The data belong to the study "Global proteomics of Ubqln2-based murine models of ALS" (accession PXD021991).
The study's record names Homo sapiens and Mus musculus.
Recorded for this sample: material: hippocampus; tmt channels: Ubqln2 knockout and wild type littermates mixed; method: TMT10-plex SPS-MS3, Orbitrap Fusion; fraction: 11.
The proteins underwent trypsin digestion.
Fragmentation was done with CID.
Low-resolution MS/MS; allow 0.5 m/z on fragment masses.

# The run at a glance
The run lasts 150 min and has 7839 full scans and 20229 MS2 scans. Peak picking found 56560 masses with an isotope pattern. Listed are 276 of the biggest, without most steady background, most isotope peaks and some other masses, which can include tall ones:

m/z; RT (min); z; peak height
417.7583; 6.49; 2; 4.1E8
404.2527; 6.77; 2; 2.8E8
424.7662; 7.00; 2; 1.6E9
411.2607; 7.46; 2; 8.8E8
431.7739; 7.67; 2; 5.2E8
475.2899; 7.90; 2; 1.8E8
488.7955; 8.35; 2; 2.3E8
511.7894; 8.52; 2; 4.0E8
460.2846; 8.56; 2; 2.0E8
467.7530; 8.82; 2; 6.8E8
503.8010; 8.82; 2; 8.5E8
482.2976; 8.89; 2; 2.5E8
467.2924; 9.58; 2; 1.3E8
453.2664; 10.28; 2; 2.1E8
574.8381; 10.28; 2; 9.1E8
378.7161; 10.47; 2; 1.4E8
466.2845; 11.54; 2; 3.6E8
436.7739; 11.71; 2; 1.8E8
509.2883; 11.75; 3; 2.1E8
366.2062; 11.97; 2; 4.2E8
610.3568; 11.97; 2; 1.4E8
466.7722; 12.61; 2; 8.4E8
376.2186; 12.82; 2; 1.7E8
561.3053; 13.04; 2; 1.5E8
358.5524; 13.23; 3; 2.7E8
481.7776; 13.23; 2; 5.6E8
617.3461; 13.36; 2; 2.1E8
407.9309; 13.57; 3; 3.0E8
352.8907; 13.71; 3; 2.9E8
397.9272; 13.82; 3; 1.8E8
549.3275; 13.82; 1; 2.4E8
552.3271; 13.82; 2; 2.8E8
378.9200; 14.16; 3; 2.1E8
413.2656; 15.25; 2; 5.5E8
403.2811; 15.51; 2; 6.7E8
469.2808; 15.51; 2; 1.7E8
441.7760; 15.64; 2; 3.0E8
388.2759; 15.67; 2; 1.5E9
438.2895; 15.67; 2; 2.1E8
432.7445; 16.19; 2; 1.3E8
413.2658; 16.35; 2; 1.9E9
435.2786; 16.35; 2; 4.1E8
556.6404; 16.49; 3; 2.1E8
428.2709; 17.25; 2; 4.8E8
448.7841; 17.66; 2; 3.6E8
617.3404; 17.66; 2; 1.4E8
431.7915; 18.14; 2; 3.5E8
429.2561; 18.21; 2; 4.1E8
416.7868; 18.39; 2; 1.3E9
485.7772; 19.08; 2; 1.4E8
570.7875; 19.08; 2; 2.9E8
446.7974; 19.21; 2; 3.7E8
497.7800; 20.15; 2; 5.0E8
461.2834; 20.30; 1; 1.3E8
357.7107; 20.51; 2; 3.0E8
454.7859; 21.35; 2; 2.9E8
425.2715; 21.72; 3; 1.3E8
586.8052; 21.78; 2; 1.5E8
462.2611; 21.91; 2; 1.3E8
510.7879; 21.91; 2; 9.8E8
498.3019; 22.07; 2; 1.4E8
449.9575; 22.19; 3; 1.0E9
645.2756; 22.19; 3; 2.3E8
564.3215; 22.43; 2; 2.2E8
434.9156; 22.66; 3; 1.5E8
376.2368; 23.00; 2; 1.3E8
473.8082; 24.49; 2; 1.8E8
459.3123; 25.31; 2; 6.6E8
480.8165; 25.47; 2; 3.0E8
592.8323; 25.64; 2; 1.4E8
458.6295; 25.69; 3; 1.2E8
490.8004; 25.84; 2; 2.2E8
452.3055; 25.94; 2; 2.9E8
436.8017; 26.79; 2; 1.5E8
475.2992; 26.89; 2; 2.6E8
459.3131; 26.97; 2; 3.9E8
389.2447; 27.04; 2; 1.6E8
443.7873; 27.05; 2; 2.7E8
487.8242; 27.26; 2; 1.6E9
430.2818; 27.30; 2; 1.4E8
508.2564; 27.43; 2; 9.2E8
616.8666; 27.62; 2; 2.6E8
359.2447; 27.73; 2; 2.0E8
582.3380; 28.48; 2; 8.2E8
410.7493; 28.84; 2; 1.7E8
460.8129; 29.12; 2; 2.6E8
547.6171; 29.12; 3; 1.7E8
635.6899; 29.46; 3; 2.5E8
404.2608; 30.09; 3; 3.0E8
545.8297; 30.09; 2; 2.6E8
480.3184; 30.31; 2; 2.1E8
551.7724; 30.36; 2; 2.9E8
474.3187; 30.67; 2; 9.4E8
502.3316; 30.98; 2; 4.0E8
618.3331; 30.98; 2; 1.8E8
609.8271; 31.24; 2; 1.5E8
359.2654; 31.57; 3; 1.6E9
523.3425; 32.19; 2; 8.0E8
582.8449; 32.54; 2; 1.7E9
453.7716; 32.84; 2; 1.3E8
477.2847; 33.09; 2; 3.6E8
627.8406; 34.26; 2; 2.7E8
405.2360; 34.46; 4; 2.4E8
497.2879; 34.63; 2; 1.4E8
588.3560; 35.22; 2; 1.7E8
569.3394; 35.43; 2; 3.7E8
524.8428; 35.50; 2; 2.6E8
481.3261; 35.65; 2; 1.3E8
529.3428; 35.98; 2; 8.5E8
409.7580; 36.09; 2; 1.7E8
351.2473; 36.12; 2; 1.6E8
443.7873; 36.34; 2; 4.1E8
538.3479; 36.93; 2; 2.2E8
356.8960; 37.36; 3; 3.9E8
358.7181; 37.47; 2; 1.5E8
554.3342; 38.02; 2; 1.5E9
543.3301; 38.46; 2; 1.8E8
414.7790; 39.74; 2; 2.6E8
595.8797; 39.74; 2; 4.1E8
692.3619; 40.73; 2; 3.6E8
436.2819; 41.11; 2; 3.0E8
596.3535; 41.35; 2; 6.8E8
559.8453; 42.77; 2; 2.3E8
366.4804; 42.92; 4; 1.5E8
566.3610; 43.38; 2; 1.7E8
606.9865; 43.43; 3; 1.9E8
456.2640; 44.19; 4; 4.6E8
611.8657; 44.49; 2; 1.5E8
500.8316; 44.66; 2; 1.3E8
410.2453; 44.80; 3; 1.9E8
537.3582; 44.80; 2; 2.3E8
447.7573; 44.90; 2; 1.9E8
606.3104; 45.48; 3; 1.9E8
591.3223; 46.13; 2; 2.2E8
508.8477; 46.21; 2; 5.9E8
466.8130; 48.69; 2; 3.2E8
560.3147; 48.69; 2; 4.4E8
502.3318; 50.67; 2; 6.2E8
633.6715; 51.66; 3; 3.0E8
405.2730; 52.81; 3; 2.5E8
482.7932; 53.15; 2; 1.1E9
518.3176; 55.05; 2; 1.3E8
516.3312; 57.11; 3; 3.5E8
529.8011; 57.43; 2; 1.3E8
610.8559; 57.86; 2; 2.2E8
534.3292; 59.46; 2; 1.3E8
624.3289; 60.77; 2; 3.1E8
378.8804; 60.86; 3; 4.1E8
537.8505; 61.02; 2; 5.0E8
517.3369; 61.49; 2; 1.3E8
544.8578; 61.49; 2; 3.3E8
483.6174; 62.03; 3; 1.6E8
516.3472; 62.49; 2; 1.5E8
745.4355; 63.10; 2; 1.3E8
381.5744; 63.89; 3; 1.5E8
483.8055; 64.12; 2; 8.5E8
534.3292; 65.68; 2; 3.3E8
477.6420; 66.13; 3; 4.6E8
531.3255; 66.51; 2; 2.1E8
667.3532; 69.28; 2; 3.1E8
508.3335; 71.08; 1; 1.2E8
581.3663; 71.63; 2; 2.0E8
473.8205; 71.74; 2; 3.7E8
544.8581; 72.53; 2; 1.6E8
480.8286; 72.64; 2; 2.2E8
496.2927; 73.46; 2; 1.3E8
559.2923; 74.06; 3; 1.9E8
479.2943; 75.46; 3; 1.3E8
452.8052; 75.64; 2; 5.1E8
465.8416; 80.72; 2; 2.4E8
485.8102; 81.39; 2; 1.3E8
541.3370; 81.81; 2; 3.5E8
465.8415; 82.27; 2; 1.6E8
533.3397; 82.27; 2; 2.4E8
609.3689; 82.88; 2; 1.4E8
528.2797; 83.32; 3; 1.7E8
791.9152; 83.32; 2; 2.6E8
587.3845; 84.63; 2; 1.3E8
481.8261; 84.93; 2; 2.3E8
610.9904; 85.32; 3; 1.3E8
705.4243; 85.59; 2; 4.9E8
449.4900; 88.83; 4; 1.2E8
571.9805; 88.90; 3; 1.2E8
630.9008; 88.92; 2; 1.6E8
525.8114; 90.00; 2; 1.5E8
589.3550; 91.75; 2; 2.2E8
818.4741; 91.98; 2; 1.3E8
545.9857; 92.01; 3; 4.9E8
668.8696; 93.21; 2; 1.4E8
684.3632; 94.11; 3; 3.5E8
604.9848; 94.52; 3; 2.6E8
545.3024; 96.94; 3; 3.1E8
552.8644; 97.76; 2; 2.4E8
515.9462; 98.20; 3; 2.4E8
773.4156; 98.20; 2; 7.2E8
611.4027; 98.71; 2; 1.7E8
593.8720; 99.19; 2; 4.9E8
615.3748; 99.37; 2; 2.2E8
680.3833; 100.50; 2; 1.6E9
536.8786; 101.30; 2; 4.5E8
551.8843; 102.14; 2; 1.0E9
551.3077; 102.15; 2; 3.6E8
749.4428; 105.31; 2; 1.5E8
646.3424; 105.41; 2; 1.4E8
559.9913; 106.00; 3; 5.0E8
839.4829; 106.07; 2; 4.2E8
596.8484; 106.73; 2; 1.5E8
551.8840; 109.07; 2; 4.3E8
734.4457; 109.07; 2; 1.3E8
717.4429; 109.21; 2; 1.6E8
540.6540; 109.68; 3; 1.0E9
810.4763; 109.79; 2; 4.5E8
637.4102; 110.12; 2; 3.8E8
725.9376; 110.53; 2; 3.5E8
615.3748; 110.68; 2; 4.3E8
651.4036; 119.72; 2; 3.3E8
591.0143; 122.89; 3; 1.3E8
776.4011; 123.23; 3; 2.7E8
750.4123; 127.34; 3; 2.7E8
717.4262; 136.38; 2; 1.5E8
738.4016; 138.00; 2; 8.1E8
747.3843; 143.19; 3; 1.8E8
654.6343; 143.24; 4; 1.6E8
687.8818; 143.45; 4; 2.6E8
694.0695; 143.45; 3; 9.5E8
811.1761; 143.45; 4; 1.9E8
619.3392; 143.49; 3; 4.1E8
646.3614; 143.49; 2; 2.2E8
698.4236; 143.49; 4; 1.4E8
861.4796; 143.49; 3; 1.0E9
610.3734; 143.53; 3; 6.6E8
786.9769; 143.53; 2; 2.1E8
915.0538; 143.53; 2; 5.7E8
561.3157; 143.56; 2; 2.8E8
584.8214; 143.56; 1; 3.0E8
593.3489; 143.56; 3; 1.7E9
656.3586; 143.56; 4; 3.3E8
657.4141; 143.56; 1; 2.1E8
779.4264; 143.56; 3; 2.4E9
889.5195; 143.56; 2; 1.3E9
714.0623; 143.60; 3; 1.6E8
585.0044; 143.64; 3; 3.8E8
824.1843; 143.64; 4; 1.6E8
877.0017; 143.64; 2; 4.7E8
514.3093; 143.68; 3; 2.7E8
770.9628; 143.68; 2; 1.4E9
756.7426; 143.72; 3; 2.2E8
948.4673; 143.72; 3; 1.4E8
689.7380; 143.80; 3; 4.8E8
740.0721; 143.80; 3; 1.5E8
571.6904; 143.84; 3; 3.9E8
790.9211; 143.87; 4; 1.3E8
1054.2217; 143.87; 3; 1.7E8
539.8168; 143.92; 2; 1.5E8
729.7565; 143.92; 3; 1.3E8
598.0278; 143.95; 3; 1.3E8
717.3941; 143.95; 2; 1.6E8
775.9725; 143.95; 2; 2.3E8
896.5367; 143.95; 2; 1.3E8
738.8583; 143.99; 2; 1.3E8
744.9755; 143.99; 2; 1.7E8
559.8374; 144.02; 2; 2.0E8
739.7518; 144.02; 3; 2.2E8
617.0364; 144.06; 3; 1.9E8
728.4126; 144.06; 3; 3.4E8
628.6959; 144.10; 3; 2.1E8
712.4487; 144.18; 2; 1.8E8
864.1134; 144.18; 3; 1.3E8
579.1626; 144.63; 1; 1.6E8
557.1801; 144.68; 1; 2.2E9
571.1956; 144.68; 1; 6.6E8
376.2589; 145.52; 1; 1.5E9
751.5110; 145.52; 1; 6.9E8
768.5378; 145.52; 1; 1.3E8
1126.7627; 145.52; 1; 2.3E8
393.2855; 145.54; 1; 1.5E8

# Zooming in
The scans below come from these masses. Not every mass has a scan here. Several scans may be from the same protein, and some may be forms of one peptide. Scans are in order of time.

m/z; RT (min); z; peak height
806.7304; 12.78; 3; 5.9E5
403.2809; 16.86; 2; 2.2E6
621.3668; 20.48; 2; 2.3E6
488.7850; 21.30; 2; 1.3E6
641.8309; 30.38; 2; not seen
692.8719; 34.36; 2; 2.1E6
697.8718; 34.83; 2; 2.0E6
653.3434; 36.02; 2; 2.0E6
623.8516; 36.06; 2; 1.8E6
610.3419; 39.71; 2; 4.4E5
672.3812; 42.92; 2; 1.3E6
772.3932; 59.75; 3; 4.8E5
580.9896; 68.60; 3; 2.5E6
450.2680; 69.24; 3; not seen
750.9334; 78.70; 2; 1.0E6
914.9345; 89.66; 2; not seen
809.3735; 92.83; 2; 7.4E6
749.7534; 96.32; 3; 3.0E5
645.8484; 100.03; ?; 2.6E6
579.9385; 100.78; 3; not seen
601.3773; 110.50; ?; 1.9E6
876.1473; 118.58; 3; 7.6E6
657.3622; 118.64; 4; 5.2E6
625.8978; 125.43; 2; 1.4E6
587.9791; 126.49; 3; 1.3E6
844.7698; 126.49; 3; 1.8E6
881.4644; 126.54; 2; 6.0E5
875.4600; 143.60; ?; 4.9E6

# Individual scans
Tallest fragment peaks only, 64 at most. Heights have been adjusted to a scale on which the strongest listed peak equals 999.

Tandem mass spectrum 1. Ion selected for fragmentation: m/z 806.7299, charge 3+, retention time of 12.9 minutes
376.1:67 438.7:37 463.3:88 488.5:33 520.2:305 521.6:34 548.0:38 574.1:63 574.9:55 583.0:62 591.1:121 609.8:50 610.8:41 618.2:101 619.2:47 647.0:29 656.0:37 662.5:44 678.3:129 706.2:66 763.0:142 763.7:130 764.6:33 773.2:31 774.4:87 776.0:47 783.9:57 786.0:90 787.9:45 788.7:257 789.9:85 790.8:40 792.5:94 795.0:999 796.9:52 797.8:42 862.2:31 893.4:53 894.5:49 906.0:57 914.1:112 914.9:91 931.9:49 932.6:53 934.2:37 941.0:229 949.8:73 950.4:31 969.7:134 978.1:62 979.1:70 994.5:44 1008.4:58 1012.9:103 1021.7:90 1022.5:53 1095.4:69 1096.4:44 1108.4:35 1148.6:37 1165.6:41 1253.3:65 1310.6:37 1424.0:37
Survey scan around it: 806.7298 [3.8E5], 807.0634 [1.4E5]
Proposed peptide: [TMT6plex]-NSTSSTSNSSAGNTTNSAGSK[TMT6plex]
Confidence in the match: almost certain, 99%
Could also be: -
From: LIM domain-binding protein 2 (Ldb2, O55203)
Peak labels: 376.1 (y1), 463.3 (y2), 520.2 (y3), 591.1 (y4), 678.3 (y5), 792.5 (y6), 893.4 (y7), 1108.4 (y9), 662.5 (y12^2), 763.0 (y14^2), 706.2 (b5), 1008.4 (b8), 1095.4 (b9), 1253.3 (b11), 1310.6 (b12), 763.7 (b14^2), 914.1 (b17^2), 949.8 (b18^2), 1021.7 (b20^2), 774.4 (y6-H2O), 618.2 (b11-H2O^2), 941.0 (b18-H2O^2), 969.7 (b19-H2O^2), 1012.9 (b20-H2O^2), 1096.4 (b9 isotope)

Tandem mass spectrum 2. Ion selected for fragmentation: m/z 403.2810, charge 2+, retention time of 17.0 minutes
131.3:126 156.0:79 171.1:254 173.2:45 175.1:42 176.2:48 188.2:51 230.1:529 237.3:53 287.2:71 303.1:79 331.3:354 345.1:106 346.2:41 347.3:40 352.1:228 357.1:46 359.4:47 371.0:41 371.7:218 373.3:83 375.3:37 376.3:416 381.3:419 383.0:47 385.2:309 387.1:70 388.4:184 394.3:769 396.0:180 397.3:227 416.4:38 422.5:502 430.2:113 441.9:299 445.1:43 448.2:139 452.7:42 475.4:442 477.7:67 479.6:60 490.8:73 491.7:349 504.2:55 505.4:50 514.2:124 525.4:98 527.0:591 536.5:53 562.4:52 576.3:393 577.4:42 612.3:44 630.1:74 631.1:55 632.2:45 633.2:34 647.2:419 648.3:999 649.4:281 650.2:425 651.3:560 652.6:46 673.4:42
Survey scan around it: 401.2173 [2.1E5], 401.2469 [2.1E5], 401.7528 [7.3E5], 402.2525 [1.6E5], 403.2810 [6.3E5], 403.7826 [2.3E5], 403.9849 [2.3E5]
Proposed peptide: no confident match

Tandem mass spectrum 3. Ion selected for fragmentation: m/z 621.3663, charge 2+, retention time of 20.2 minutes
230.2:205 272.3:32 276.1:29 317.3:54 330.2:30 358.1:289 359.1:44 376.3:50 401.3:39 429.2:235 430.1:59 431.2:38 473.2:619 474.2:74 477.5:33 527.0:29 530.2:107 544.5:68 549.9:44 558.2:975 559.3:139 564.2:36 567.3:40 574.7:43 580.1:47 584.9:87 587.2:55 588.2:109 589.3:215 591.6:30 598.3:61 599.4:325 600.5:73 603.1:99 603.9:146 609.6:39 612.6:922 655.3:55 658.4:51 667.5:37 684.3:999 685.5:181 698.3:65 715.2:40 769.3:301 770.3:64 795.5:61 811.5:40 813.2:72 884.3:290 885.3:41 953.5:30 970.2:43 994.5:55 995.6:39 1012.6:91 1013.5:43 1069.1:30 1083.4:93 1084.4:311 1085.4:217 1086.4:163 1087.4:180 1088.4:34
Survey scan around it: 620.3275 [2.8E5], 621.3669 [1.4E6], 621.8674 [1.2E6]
Proposed peptide: [TMT6plex]-QAEPNPK[TMT6plex]
Confidence in the match: almost certain, 99%
Could also be: -
From: Protein FAM110B (Fam110b, Q8C739)
Peak labels: 376.3 (y1), 473.2 (y2), 587.2 (y3), 684.3 (y4), 884.3 (y6), 358.1 (b1), 429.2 (b2), 558.2 (b3), 655.3 (b4), 769.3 (b5), 330.2 (a1), 401.3 (a2), 530.2 (a3), 612.6 (prec-H2O^2), 430.1 (b2 isotope), 474.2 (y2 isotope), 559.3 (b3 isotope), 685.5 (y4 isotope), 770.3 (b5 isotope), 885.3 (y6 isotope)

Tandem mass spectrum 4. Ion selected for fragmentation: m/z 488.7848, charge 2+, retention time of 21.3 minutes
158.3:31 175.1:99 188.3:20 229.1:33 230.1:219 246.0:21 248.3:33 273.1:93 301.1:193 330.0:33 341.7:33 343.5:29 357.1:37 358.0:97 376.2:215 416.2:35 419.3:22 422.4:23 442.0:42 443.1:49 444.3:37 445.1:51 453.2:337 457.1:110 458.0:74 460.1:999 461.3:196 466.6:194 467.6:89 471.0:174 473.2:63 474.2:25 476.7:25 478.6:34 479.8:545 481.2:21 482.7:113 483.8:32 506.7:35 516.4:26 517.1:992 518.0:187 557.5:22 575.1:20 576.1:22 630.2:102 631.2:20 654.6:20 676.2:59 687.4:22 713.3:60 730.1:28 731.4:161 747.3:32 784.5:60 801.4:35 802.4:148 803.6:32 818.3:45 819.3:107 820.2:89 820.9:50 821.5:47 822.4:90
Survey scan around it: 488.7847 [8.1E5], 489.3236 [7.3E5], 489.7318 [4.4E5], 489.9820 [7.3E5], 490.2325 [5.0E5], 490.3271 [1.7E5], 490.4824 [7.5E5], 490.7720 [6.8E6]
Proposed peptide: [TMT6plex]-ATDLTAR
Confidence in the match: highly likely, 85%
Could also be: none of these (less likely, 15%)
From: Pyridoxal-dependent decarboxylase domain-containing protein 1 (Pdxdc1, Q99K01)
Peak labels: 175.1 (y1), 246.0 (y2), 460.1 (y4), 575.1 (y5), 676.2 (y6), 301.1 (b1), 517.1 (b3), 630.2 (b4), 731.4 (b5), 802.4 (b6), 229.1 (y2-NH3), 443.1 (y4-NH3), 713.3 (b5-H2O), 273.1 (a1), 479.8 (prec-H2O^2), 461.3 (y4 isotope), 518.0 (b3 isotope), 631.2 (b4 isotope)

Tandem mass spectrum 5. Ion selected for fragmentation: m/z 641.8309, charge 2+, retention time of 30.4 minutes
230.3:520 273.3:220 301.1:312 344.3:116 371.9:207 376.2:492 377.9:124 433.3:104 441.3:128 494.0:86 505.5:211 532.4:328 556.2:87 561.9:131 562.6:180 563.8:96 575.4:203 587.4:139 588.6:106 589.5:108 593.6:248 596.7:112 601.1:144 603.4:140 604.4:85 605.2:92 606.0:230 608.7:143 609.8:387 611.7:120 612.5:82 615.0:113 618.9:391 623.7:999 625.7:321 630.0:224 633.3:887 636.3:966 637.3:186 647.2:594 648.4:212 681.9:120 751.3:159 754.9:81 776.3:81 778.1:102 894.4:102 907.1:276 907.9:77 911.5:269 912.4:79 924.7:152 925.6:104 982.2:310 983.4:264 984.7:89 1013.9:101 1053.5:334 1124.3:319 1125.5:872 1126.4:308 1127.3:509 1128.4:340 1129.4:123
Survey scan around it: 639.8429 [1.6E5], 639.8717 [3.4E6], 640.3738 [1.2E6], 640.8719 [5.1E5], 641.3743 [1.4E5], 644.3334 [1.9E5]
Proposed peptide: [TMT6plex]-AAC[Carbamidomethyl]DMEK[TMT6plex]
Confidence in the match: almost certain, 99%
Could also be: -
From: Transmembrane protein 169 (Tmem169, Q8BG50)
Peak labels: 376.2 (y1), 636.3 (y3), 751.3 (y4), 911.5 (y5), 982.2 (y6), 301.1 (b1), 371.9 (b2), 532.4 (b3), 647.2 (b4), 778.1 (b5), 907.1 (b6), 273.3 (a1), 344.3 (a2), 637.3 (y3 isotope), 648.4 (b4 isotope), 907.9 (b6 isotope), 912.4 (y5 isotope)

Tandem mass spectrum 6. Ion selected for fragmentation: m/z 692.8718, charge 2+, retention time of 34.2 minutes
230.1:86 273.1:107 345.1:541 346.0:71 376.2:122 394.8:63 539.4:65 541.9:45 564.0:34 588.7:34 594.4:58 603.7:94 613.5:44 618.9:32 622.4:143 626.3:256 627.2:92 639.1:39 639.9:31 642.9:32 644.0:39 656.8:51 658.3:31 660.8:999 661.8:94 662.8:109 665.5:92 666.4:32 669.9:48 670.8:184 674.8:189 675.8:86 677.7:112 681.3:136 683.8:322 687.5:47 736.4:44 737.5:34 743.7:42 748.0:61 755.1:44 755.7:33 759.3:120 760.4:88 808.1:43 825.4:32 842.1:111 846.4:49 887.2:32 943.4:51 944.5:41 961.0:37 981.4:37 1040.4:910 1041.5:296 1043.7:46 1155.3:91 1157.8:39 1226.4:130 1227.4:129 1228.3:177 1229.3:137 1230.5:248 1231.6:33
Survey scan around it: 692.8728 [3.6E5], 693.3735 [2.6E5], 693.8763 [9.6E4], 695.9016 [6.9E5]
Proposed peptide: [TMT6plex]-DPTSESYK[TMT6plex]
Confidence in the match: almost certain, 99%
Could also be: -
From: SUMO-activating enzyme subunit 1 (Sae1, Q9R1T2)
Peak labels: 376.2 (y1), 539.4 (y2), 626.3 (y3), 943.4 (y6), 1040.4 (y7), 345.1 (b1), 759.3 (b5), 846.4 (b6), 825.4 (y5-NH3), 981.4 (a7), 683.8 (prec-H2O^2), 627.2 (y3 isotope), 1041.5 (y7 isotope)

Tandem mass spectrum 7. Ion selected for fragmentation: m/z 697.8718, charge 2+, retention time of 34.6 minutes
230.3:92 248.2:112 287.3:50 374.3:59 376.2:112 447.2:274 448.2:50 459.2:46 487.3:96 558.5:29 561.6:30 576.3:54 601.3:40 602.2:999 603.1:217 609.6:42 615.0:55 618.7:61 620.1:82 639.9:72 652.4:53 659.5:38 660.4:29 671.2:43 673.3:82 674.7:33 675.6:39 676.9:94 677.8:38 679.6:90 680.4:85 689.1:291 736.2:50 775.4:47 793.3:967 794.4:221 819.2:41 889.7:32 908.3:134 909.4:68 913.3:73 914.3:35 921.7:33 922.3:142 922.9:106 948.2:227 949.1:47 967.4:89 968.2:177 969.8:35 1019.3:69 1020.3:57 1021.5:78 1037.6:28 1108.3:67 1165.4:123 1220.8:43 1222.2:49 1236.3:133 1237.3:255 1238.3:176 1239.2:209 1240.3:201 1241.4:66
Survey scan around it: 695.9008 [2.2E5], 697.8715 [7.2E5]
Proposed peptide: [TMT6plex]-GSLDGC[Carbamidomethyl]EAK[TMT6plex]
Confidence in the match: almost certain, 99%
Could also be: -
From: Protocadherin-17 (PCDH17, O14917, Homo sapiens)
Peak labels: 376.2 (y1), 447.2 (y2), 576.3 (y3), 736.2 (y4), 793.3 (y5), 908.3 (y6), 1021.5 (y7), 287.3 (b1), 374.3 (b2), 487.3 (b3), 602.2 (b4), 819.2 (b6), 948.2 (b7), 1019.3 (b8), 775.4 (y5-H2O), 459.2 (a3), 689.1 (prec-H2O^2), 448.2 (y2 isotope), 603.1 (b4 isotope), 794.4 (y5 isotope), 909.4 (y6 isotope), 949.1 (b7 isotope), 1020.3 (b8 isotope)

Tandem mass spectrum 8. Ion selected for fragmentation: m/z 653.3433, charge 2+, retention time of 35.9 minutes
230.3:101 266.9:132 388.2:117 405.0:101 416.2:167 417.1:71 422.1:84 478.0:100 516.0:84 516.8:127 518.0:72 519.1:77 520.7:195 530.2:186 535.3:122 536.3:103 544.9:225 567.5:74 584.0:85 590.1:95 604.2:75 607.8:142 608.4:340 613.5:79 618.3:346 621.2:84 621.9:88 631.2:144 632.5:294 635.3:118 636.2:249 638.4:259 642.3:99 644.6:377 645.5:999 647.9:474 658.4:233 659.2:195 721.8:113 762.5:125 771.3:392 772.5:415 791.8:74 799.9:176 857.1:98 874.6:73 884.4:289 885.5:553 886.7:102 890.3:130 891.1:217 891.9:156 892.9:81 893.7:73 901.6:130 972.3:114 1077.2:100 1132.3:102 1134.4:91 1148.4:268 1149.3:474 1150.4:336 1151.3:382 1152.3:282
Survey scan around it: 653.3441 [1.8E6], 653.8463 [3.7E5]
Proposed peptide: [TMT6plex]-GENQILSC[Carbamidomethyl]R
Confidence in the match: almost certain, 98%
Could also be: -
From: Urea transporter 1 (Slc14a1, Q8VHL0)
Peak labels: 422.1 (y3), 535.3 (y4), 890.3 (y7), 416.2 (b2), 530.2 (b3), 658.4 (b4), 771.3 (b5), 884.4 (b6), 405.0 (y3-NH3), 631.2 (y5-NH3), 388.2 (a2), 644.6 (prec-H2O^2)

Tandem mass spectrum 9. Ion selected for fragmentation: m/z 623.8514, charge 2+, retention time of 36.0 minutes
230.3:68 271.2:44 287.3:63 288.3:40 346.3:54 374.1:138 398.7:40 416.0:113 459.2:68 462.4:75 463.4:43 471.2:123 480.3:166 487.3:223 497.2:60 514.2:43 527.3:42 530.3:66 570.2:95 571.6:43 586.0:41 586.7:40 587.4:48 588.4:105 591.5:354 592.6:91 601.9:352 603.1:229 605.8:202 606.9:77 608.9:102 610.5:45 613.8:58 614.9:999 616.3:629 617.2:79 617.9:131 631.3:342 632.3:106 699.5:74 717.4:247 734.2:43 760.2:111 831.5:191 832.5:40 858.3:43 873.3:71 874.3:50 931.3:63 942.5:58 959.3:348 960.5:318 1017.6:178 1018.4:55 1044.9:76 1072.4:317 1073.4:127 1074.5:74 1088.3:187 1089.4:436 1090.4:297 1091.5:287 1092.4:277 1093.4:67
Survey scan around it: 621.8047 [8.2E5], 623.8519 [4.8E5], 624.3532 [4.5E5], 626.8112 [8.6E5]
Proposed peptide: [TMT6plex]-GSLETNQLR
Confidence in the match: almost certain, 99%
Could also be: -
From: Rap guanine nucleotide exchange factor (GEF) 6 (Rapgef6, Q5NCJ1)
Peak labels: 416.0 (y3), 530.3 (y4), 631.3 (y5), 760.2 (y6), 873.3 (y7), 960.5 (y8), 287.3 (b1), 374.1 (b2), 487.3 (b3), 616.3 (b4), 717.4 (b5), 831.5 (b6), 959.3 (b7), 1072.4 (b8), 271.2 (y2-NH3), 346.3 (a2), 459.2 (a3), 614.9 (prec-H2O^2), 617.2 (b4 isotope), 632.3 (y5 isotope), 832.5 (b6 isotope), 874.3 (y7 isotope), 1073.4 (b8 isotope)

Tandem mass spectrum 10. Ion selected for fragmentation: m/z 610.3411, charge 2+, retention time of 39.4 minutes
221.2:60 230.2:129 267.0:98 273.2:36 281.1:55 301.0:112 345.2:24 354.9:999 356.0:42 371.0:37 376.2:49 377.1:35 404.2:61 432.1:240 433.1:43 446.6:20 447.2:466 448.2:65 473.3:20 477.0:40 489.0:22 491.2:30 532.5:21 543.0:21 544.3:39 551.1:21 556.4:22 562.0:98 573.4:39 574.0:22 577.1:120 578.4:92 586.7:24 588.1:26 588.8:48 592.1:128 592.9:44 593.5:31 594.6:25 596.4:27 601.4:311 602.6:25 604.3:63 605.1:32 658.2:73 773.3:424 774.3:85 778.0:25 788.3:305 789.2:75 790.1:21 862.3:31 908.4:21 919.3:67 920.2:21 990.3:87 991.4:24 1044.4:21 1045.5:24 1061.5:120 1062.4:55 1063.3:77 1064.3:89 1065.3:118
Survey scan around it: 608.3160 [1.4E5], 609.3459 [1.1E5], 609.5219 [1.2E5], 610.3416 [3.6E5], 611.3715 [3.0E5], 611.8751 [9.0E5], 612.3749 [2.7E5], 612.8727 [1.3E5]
Proposed peptide: [TMT6plex]-AMPEDAK[TMT6plex]
Confidence in the match: highly likely, 90%
Could also be: -
From: PHD finger protein 20-like protein 1 (Phf20l1, Q8CCJ9)
Peak labels: 376.2 (y1), 447.2 (y2), 788.3 (y5), 919.3 (y6), 301.0 (b1), 432.1 (b2), 658.2 (b4), 773.3 (b5), 544.3 (y3-H2O), 601.4 (prec-H2O^2), 433.1 (b2 isotope), 448.2 (y2 isotope), 774.3 (b5 isotope), 789.2 (y5 isotope), 920.2 (y6 isotope)

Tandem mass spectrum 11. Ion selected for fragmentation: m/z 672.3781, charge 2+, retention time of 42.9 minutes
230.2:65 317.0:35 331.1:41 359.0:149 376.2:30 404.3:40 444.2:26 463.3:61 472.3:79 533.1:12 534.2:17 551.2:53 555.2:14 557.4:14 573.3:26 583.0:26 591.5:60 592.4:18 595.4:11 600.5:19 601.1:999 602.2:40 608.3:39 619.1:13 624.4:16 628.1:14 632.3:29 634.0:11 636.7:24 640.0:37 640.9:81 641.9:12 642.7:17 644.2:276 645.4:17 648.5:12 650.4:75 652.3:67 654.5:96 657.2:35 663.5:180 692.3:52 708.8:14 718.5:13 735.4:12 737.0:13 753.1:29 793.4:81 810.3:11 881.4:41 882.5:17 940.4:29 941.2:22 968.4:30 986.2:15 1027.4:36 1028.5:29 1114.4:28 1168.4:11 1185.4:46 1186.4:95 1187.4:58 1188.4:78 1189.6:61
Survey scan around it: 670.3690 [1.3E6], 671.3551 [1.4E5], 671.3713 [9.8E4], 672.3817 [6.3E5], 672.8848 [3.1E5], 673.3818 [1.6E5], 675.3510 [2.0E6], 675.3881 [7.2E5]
Proposed peptide: unassigned

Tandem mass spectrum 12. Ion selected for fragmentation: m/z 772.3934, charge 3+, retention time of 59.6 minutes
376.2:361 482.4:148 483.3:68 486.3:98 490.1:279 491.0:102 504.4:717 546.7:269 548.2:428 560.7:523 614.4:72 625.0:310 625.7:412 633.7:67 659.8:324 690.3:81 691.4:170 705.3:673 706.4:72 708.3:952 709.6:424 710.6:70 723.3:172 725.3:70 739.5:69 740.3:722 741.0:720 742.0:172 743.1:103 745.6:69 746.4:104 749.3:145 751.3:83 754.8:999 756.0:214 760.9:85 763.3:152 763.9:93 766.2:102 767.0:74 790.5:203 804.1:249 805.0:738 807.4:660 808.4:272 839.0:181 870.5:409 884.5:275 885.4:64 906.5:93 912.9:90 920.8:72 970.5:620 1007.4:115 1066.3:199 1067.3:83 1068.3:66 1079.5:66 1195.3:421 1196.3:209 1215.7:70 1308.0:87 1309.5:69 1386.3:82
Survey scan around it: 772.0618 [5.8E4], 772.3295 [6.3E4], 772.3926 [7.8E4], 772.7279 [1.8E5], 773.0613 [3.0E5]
Proposed peptide: [TMT6plex]-QQQQQHIEC[Carbamidomethyl]VVC[Carbamidomethyl]GDK[TMT6plex]
Confidence in the match: almost certain, 99%
Could also be: -
From: COUP transcription factor 2 (Nr2f2, P43135)
Peak labels: 376.2 (y1), 548.2 (y3), 708.3 (y4), 807.4 (y5), 906.5 (y6), 723.3 (y10^2), 486.3 (b2), 614.4 (b3), 870.5 (b5), 1007.4 (b6), 504.4 (b6^2), 560.7 (b7^2), 625.7 (b8^2), 705.3 (b9^2), 754.8 (b10^2), 884.5 (b12^2), 912.9 (b13^2), 970.5 (b14^2), 690.3 (y4-H2O), 691.4 (y4-NH3), 725.3 (b4-NH3), 808.4 (y5 isotope)

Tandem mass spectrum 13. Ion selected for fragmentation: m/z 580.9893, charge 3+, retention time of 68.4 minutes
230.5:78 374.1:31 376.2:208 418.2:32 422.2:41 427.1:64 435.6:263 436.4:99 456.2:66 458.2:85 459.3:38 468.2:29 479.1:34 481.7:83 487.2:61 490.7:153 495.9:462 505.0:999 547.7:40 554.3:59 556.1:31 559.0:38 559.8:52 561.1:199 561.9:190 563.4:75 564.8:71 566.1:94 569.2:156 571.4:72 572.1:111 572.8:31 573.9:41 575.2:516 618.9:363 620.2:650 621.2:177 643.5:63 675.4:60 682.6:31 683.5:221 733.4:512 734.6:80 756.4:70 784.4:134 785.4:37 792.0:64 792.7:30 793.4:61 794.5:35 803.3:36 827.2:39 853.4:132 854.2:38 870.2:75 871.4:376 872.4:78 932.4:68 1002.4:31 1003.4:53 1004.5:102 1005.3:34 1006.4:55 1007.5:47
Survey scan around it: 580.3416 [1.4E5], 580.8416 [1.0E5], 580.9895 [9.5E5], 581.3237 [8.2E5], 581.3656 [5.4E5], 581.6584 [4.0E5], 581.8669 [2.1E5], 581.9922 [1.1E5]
Proposed peptide: [TMT6plex]-PEINTSHLDEK[TMT6plex]
Confidence in the match: almost certain, 99%
Could also be: -
From: Isopentenyl-diphosphate Delta-isomerase 1 (Idi1, P58044)
Peak labels: 376.2 (y1), 620.2 (y3), 733.4 (y4), 435.6 (y5^2), 479.1 (y6^2), 643.5 (y9^2), 456.2 (b2), 569.2 (b3), 784.4 (b5), 871.4 (b6), 505.0 (b7^2), 561.1 (b8^2), 618.9 (b9^2), 683.5 (b10^2), 487.2 (y2-H2O), 495.9 (b7-H2O^2), 853.4 (b6-H2O or y5-NH3), 575.2 (prec-H2O^3), 621.2 (y3 isotope), 785.4 (b5 isotope), 872.4 (b6 isotope)

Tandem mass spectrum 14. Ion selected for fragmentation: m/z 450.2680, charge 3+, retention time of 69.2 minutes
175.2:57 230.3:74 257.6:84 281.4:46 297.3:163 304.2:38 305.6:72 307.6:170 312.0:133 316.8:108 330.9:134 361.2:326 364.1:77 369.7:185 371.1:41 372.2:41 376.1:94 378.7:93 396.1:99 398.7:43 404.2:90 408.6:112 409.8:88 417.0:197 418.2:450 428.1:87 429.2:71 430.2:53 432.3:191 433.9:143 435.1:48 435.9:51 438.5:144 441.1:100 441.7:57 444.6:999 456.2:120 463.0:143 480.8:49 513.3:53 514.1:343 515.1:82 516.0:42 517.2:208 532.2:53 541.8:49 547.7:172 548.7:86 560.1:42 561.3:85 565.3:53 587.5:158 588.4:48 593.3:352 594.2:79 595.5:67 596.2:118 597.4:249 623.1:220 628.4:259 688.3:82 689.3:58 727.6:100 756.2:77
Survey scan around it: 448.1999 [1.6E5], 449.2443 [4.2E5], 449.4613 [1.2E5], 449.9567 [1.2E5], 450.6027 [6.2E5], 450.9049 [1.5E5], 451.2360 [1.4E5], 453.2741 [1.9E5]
Proposed peptide: [TMT6plex]-LLHQNPLER
Confidence in the match: almost certain, 98%
Could also be: -
From: Microtubule-associated serine/threonine-protein kinase 2 (Mast2, Q60592)
Peak labels: 304.2 (y2), 417.0 (y3), 514.1 (y4), 257.6 (y4^2), 756.2 (y6), 378.7 (y6^2), 456.2 (b2), 593.3 (b3), 297.3 (b3^2), 361.2 (b4^2), 418.2 (b5^2), 565.3 (a3), 515.1 (y4 isotope), 594.2 (b3 isotope)

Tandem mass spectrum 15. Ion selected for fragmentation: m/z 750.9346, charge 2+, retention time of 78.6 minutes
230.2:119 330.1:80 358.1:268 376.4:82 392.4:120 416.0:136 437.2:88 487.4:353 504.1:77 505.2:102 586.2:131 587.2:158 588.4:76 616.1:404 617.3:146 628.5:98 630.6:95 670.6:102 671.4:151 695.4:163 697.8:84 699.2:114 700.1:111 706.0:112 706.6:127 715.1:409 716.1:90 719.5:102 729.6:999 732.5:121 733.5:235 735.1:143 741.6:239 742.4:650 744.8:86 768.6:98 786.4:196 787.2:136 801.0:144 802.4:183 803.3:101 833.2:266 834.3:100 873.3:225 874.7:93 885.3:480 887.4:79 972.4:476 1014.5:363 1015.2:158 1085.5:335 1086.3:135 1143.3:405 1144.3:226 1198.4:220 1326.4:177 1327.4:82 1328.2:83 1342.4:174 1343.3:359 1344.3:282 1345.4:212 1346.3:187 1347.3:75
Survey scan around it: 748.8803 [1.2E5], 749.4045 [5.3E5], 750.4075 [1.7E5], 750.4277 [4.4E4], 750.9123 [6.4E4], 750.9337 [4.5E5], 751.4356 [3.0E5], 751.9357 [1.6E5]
Proposed peptide: [TMT6plex]-QEEVSAVIIQR
Confidence in the match: more likely than not, 75%
Could also be: [TMT6plex]-QEEVSAIVIQR (less likely, 25%)
Another sequence also explains some of the peaks.
From: Sodium channel protein type 1 subunit alpha (Scn1a, A2APX8), if the peptide is right
Peak labels (top candidate): 416.0 (y3), 628.5 (y5), 699.2 (y6), 786.4 (y7), 885.3 (y8), 1014.5 (y9), 1143.3 (y10), 358.1 (b1), 487.4 (b2), 616.1 (b3), 715.1 (b4), 802.4 (b5), 873.3 (b6), 972.4 (b7), 1085.5 (b8), 1198.4 (b9), 330.1 (a1), 617.3 (b3 isotope), 716.1 (b4 isotope), 803.3 (b5 isotope), 1086.3 (b8 isotope), 1144.3 (y10 isotope)

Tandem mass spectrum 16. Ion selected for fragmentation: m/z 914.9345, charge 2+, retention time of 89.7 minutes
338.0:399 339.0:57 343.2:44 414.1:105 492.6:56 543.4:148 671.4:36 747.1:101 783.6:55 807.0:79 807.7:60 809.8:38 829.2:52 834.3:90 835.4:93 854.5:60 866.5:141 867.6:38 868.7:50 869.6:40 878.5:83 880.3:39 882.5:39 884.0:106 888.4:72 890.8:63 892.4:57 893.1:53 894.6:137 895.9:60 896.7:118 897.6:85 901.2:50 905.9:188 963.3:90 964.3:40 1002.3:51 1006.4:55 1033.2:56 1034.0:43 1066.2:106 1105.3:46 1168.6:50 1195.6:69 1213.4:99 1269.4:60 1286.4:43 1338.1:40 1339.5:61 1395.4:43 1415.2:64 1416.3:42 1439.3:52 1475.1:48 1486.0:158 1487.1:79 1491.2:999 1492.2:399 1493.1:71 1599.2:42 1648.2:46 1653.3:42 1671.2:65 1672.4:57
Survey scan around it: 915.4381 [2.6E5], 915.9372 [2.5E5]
Proposed peptide: [TMT6plex]-IAEQYESYYDYR
Confidence in the match: almost certain, 99%
Could also be: -
From: Dedicator of cytokinesis protein 4 (Dock4, P59764)
Peak labels: 338.0 (y2), 1286.4 (y9), 343.2 (b1), 414.1 (b2), 543.4 (b3), 671.4 (b4), 834.3 (b5), 963.3 (b6), 1213.4 (b8), 1269.4 (y9-NH3), 1195.6 (b8-H2O), 905.9 (prec-H2O^2), 964.3 (b6 isotope)

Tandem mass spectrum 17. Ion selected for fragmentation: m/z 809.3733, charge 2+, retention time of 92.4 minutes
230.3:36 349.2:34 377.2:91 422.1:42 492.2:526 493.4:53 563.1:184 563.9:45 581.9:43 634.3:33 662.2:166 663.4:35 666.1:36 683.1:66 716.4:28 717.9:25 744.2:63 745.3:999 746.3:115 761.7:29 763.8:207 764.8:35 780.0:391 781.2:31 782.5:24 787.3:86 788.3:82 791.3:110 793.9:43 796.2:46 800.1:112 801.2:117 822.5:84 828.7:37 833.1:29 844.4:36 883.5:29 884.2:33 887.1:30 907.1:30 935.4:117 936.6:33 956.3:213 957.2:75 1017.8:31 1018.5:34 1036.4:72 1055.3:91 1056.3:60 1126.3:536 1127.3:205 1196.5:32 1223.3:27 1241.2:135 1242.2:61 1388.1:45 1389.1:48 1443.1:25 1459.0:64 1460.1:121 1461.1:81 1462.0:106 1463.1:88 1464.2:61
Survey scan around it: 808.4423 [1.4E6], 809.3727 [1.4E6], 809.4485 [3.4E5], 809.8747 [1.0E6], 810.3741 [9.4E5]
Proposed peptide: [TMT6plex]-FDAVC[Carbamidomethyl]LTC[Carbamidomethyl]C[Carbamidomethyl]SR
Confidence in the match: almost certain, 99%
Could also be: -
From: SUMO-activating enzyme subunit 1 (Sae1, Q9R1T2)
Peak labels: 422.1 (y3), 683.1 (y5), 796.2 (y6), 956.3 (y7), 1055.3 (y8), 1126.3 (y9), 1241.2 (y10), 377.2 (b1), 492.2 (b2), 563.1 (b3), 662.2 (b4), 822.5 (b5), 935.4 (b6), 1036.4 (b7), 1196.5 (b8), 666.1 (y5-NH3), 1223.3 (y10-H2O), 1018.5 (b7-H2O), 349.2 (a1), 634.3 (a4), 800.1 (prec-H2O^2), 801.2 (prec-NH3^2), 563.9 (b3 isotope), 663.4 (b4 isotope), 957.2 (y7 isotope), 1056.3 (y8 isotope), 1127.3 (y9 isotope), 1242.2 (y10 isotope)

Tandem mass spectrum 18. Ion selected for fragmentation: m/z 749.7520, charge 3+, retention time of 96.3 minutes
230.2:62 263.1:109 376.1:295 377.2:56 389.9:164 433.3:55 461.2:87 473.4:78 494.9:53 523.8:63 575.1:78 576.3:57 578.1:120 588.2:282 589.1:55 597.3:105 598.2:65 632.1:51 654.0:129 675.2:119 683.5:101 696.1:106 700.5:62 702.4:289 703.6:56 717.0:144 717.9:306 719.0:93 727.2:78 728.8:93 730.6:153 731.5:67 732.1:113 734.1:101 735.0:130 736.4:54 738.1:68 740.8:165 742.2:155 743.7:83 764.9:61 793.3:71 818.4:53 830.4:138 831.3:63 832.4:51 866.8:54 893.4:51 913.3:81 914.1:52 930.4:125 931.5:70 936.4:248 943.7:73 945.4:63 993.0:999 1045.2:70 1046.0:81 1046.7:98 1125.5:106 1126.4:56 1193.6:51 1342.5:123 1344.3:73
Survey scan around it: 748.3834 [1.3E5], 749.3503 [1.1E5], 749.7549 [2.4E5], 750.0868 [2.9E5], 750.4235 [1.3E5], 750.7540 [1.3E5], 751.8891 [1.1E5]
Proposed peptide: [TMT6plex]-C[Carbamidomethyl]ANGDPPIFTK[TMT6plex]PDK[TMT6plex]
Confidence in the match: almost certain, 99%
Could also be: -
From: Metabotropic glutamate receptor 8 (Grm8, P47743)
Peak labels: 376.1 (y1), 588.2 (y3), 945.4 (y4), 1046.7 (y5), 523.8 (y5^2), 1193.6 (y6), 597.3 (y6^2), 654.0 (y7^2), 702.4 (y8^2), 389.9 (b1), 461.2 (b2), 575.1 (b3), 632.1 (b4), 830.4 (b11^2), 936.4 (b13^2), 743.7 (prec-H2O^3), 377.2 (y1 isotope), 589.1 (y3 isotope)

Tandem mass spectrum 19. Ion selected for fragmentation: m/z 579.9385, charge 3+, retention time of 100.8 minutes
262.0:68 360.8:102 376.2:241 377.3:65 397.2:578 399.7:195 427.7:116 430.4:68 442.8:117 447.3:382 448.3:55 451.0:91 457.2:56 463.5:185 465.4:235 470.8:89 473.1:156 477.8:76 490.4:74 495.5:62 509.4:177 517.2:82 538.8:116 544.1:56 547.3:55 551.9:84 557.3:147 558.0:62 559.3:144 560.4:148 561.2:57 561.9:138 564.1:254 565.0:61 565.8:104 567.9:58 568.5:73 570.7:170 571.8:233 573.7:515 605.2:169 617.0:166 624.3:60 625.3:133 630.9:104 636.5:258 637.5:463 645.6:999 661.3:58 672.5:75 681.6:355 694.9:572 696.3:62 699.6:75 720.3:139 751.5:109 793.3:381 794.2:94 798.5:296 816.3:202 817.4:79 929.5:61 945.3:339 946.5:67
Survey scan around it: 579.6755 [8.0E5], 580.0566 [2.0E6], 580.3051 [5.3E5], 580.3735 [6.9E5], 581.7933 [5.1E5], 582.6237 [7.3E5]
Proposed peptide: [TMT6plex]-YEEM[Oxidation]FPAFTDSR
Confidence in the match: almost certain, 99%
Could also be: -
From: Beta-soluble NSF attachment protein (Napb, P28663)
Peak labels: 262.0 (y2), 625.3 (y5), 696.3 (y6), 793.3 (y7), 397.2 (y7^2), 470.8 (y8^2), 544.1 (y9^2), 798.5 (b4), 945.3 (b5), 557.3 (b7^2), 630.9 (b8^2), 681.6 (b9^2), 794.2 (y7 isotope), 946.5 (b5 isotope)

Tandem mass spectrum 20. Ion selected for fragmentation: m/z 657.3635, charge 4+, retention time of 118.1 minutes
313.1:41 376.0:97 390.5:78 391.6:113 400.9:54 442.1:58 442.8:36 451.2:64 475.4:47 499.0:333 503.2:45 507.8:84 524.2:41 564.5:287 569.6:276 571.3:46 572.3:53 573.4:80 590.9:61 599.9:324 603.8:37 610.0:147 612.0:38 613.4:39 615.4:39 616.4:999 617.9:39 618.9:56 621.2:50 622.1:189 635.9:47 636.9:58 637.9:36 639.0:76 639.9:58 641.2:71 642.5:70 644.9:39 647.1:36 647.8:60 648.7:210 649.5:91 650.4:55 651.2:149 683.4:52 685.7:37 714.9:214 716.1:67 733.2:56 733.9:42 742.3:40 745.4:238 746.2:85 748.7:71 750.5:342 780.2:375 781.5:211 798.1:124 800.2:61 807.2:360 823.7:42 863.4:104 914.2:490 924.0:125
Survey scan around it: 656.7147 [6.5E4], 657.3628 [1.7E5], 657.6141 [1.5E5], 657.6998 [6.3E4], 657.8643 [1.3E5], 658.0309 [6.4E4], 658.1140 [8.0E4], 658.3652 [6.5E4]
Proposed peptide: [TMT6plex]-NAGQTVTIIAQYK[TMT6plex]PEEYSR
Confidence in the match: almost certain, 99%
Could also be: -
From: Disks large homolog 4 (Dlg4, Q62108)
Peak labels: 780.2 (y6), 569.6 (y7^2), 651.2 (y8^2), 714.9 (y9^2), 750.5 (y10^2), 807.2 (y11^2), 863.4 (y12^2), 914.2 (y13^2), 610.0 (y13^3), 564.5 (b9^2), 599.9 (b10^2), 745.4 (b12^2), 924.0 (b13^2), 798.1 (y11-H2O^2)

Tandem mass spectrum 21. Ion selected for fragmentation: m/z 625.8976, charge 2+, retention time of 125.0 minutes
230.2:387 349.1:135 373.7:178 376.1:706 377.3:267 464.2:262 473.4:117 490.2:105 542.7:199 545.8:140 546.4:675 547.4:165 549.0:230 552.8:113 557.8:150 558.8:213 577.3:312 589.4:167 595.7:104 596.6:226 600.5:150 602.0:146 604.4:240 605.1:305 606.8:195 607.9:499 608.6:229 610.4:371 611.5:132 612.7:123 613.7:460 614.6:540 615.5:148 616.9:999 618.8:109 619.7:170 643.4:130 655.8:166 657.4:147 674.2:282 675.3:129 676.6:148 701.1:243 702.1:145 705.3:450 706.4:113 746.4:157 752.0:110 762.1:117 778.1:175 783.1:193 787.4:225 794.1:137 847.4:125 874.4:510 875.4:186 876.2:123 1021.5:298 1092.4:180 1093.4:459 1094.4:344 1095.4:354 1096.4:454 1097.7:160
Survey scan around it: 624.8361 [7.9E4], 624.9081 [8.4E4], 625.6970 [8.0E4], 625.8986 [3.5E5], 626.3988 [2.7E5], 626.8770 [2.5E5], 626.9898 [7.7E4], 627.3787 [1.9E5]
Proposed peptide: [TMT6plex]-FSLQGLK[TMT6plex]
Confidence in the match: almost certain, 98%
Could also be: -
From: SH2 domain-containing protein 5 (Sh2d5, Q8JZW5)
Peak labels: 376.1 (y1), 546.4 (y3), 674.2 (y4), 787.4 (y5), 874.4 (y6), 464.2 (b2), 577.3 (b3), 705.3 (b4), 349.1 (a1), 616.9 (prec-H2O^2), 547.4 (y3 isotope), 675.3 (y4 isotope), 706.4 (b4 isotope)

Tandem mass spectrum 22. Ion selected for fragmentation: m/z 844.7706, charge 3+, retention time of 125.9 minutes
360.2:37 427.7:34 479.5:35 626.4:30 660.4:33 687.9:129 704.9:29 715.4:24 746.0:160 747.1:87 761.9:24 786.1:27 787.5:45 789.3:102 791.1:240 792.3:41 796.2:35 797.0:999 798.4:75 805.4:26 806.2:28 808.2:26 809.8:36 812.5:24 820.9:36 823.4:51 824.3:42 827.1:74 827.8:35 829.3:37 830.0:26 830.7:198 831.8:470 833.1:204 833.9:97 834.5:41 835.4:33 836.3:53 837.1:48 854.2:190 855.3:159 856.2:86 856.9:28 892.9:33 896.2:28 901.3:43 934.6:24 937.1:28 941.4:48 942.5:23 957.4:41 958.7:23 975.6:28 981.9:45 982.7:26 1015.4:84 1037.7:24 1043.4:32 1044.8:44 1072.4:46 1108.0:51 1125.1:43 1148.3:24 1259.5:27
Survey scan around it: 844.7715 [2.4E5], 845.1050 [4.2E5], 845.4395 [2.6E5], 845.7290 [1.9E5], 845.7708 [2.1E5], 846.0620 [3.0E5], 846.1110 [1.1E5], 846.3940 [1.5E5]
Proposed peptide: [TMT6plex]-TC[Carbamidomethyl]PSISSAISSAVTSPPVGNQSR
Confidence in the match: about even, 60%
Could also be: none of these (about even, 40%)
From: Calcium-transporting ATPase (Atp2b4, E9Q828), if the peptide is right
Peak labels: 660.4 (y6), 854.2 (y8), 941.4 (y9), 786.1 (y16^2), 746.0 (b13^2), 1015.4 (b19^2 or b8-H2O), 942.5 (y9 isotope)

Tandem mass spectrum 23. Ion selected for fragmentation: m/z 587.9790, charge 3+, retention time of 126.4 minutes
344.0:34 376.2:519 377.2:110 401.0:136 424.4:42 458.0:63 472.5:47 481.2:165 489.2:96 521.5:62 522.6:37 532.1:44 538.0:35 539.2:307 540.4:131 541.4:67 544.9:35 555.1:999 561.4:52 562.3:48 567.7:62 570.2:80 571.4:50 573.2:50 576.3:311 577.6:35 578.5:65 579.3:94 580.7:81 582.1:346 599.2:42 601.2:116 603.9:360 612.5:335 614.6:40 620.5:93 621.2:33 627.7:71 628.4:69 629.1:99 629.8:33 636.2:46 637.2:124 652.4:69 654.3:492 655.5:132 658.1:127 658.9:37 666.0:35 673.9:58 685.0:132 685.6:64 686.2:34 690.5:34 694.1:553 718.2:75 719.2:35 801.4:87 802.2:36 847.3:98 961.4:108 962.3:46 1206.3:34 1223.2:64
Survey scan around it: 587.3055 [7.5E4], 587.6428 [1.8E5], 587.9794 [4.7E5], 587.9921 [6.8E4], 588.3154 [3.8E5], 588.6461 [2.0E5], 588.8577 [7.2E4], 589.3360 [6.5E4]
Proposed peptide: [TMT6plex]-NFLNENFDYK[TMT6plex]
Confidence in the match: almost certain, 99%
Could also be: -
From: Dedicator of cytokinesis protein 4 (Dock4, P59764)
Peak labels: 376.2 (y1), 539.2 (y2), 654.3 (y3), 801.4 (y4), 401.0 (y4^2), 458.0 (y5^2), 344.0 (b1), 718.2 (b4), 847.3 (b5), 961.4 (b6), 481.2 (b6^2), 555.1 (b7^2), 612.5 (b8^2), 694.1 (b9^2), 637.2 (y3-NH3), 685.0 (b9-H2O^2), 576.3 (a3), 582.1 (prec-H2O^3), 377.2 (y1 isotope), 540.4 (y2 isotope), 655.5 (y3 isotope), 719.2 (b4 isotope), 802.2 (y4 isotope), 962.3 (b6 isotope)

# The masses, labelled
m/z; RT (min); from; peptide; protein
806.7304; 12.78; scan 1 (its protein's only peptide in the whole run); [TMT6plex]-NSTSSTSNSSAGNTTNSAGSK[TMT6plex]; Ldb2 (rests on one peptide)
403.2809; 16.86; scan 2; no label; -
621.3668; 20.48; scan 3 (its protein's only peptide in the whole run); [TMT6plex]-QAEPNPK[TMT6plex]; Fam110b (rests on one peptide)
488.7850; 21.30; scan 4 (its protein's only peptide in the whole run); [TMT6plex]-ATDLTAR; Pdxdc1 (rests on one peptide)
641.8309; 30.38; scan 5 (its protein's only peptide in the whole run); [TMT6plex]-AAC[Carbamidomethyl]DMEK[TMT6plex]; Tmem169 (rests on one peptide)
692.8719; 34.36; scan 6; [TMT6plex]-DPTSESYK[TMT6plex]; Sae1
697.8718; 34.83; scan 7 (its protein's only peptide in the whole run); [TMT6plex]-GSLDGC[Carbamidomethyl]EAK[TMT6plex]; PCDH17 (rests on one peptide)
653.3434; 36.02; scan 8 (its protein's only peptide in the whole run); [TMT6plex]-GENQILSC[Carbamidomethyl]R; Slc14a1 (rests on one peptide)
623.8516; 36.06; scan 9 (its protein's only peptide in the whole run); [TMT6plex]-GSLETNQLR; Rapgef6 (rests on one peptide)
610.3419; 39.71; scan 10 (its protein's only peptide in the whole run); [TMT6plex]-AMPEDAK[TMT6plex]; Phf20l1 (rests on one peptide)
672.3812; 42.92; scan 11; no label; -
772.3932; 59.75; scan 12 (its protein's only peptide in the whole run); [TMT6plex]-QQQQQHIEC[Carbamidomethyl]VVC[Carbamidomethyl]GDK[TMT6plex]; Nr2f2 (rests on one peptide)
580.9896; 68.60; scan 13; [TMT6plex]-PEINTSHLDEK[TMT6plex]; Idi1
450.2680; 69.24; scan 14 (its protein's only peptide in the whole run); [TMT6plex]-LLHQNPLER; Mast2 (rests on one peptide)
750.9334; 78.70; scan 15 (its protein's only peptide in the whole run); [TMT6plex]-QEEVSAVIIQR (uncertain); Scn1a, if the peptide is right (rests on one peptide)
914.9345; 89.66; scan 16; [TMT6plex]-IAEQYESYYDYR; Dock4
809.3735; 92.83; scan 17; [TMT6plex]-FDAVC[Carbamidomethyl]LTC[Carbamidomethyl]C[Carbamidomethyl]SR; Sae1
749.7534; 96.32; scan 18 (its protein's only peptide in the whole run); [TMT6plex]-C[Carbamidomethyl]ANGDPPIFTK[TMT6plex]PDK[TMT6plex]; Grm8 (rests on one peptide)
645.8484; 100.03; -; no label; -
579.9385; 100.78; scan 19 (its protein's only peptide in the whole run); [TMT6plex]-YEEM[Oxidation]FPAFTDSR; Napb (rests on one peptide)
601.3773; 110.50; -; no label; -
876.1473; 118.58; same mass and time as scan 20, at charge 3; [TMT6plex]-NAGQTVTIIAQYK[TMT6plex]PEEYSR; Dlg4
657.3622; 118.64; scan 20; [TMT6plex]-NAGQTVTIIAQYK[TMT6plex]PEEYSR; Dlg4
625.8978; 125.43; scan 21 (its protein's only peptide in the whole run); [TMT6plex]-FSLQGLK[TMT6plex]; Sh2d5 (rests on one peptide)
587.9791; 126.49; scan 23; [TMT6plex]-NFLNENFDYK[TMT6plex]; Dock4
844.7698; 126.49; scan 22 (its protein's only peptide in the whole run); [TMT6plex]-TC[Carbamidomethyl]PSISSAISSAVTSPPVGNQSR (uncertain); Atp2b4, if the peptide is right (rests on one peptide)
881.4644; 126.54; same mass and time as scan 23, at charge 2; [TMT6plex]-NFLNENFDYK[TMT6plex]; Dock4
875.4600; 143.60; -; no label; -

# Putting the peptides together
- Scans 6 and 17: 2 peptides of SUMO-activating enzyme subunit 1 (Sae1, Q9R1T2). These scans cover residues 130-140 and 260-267 of its 350 residues.
- Scans 16 and 23: 2 peptides of Dedicator of cytokinesis protein 4 (Dock4, P59764). These scans cover residues 993-1002 and 1288-1299 of its 1978 residues.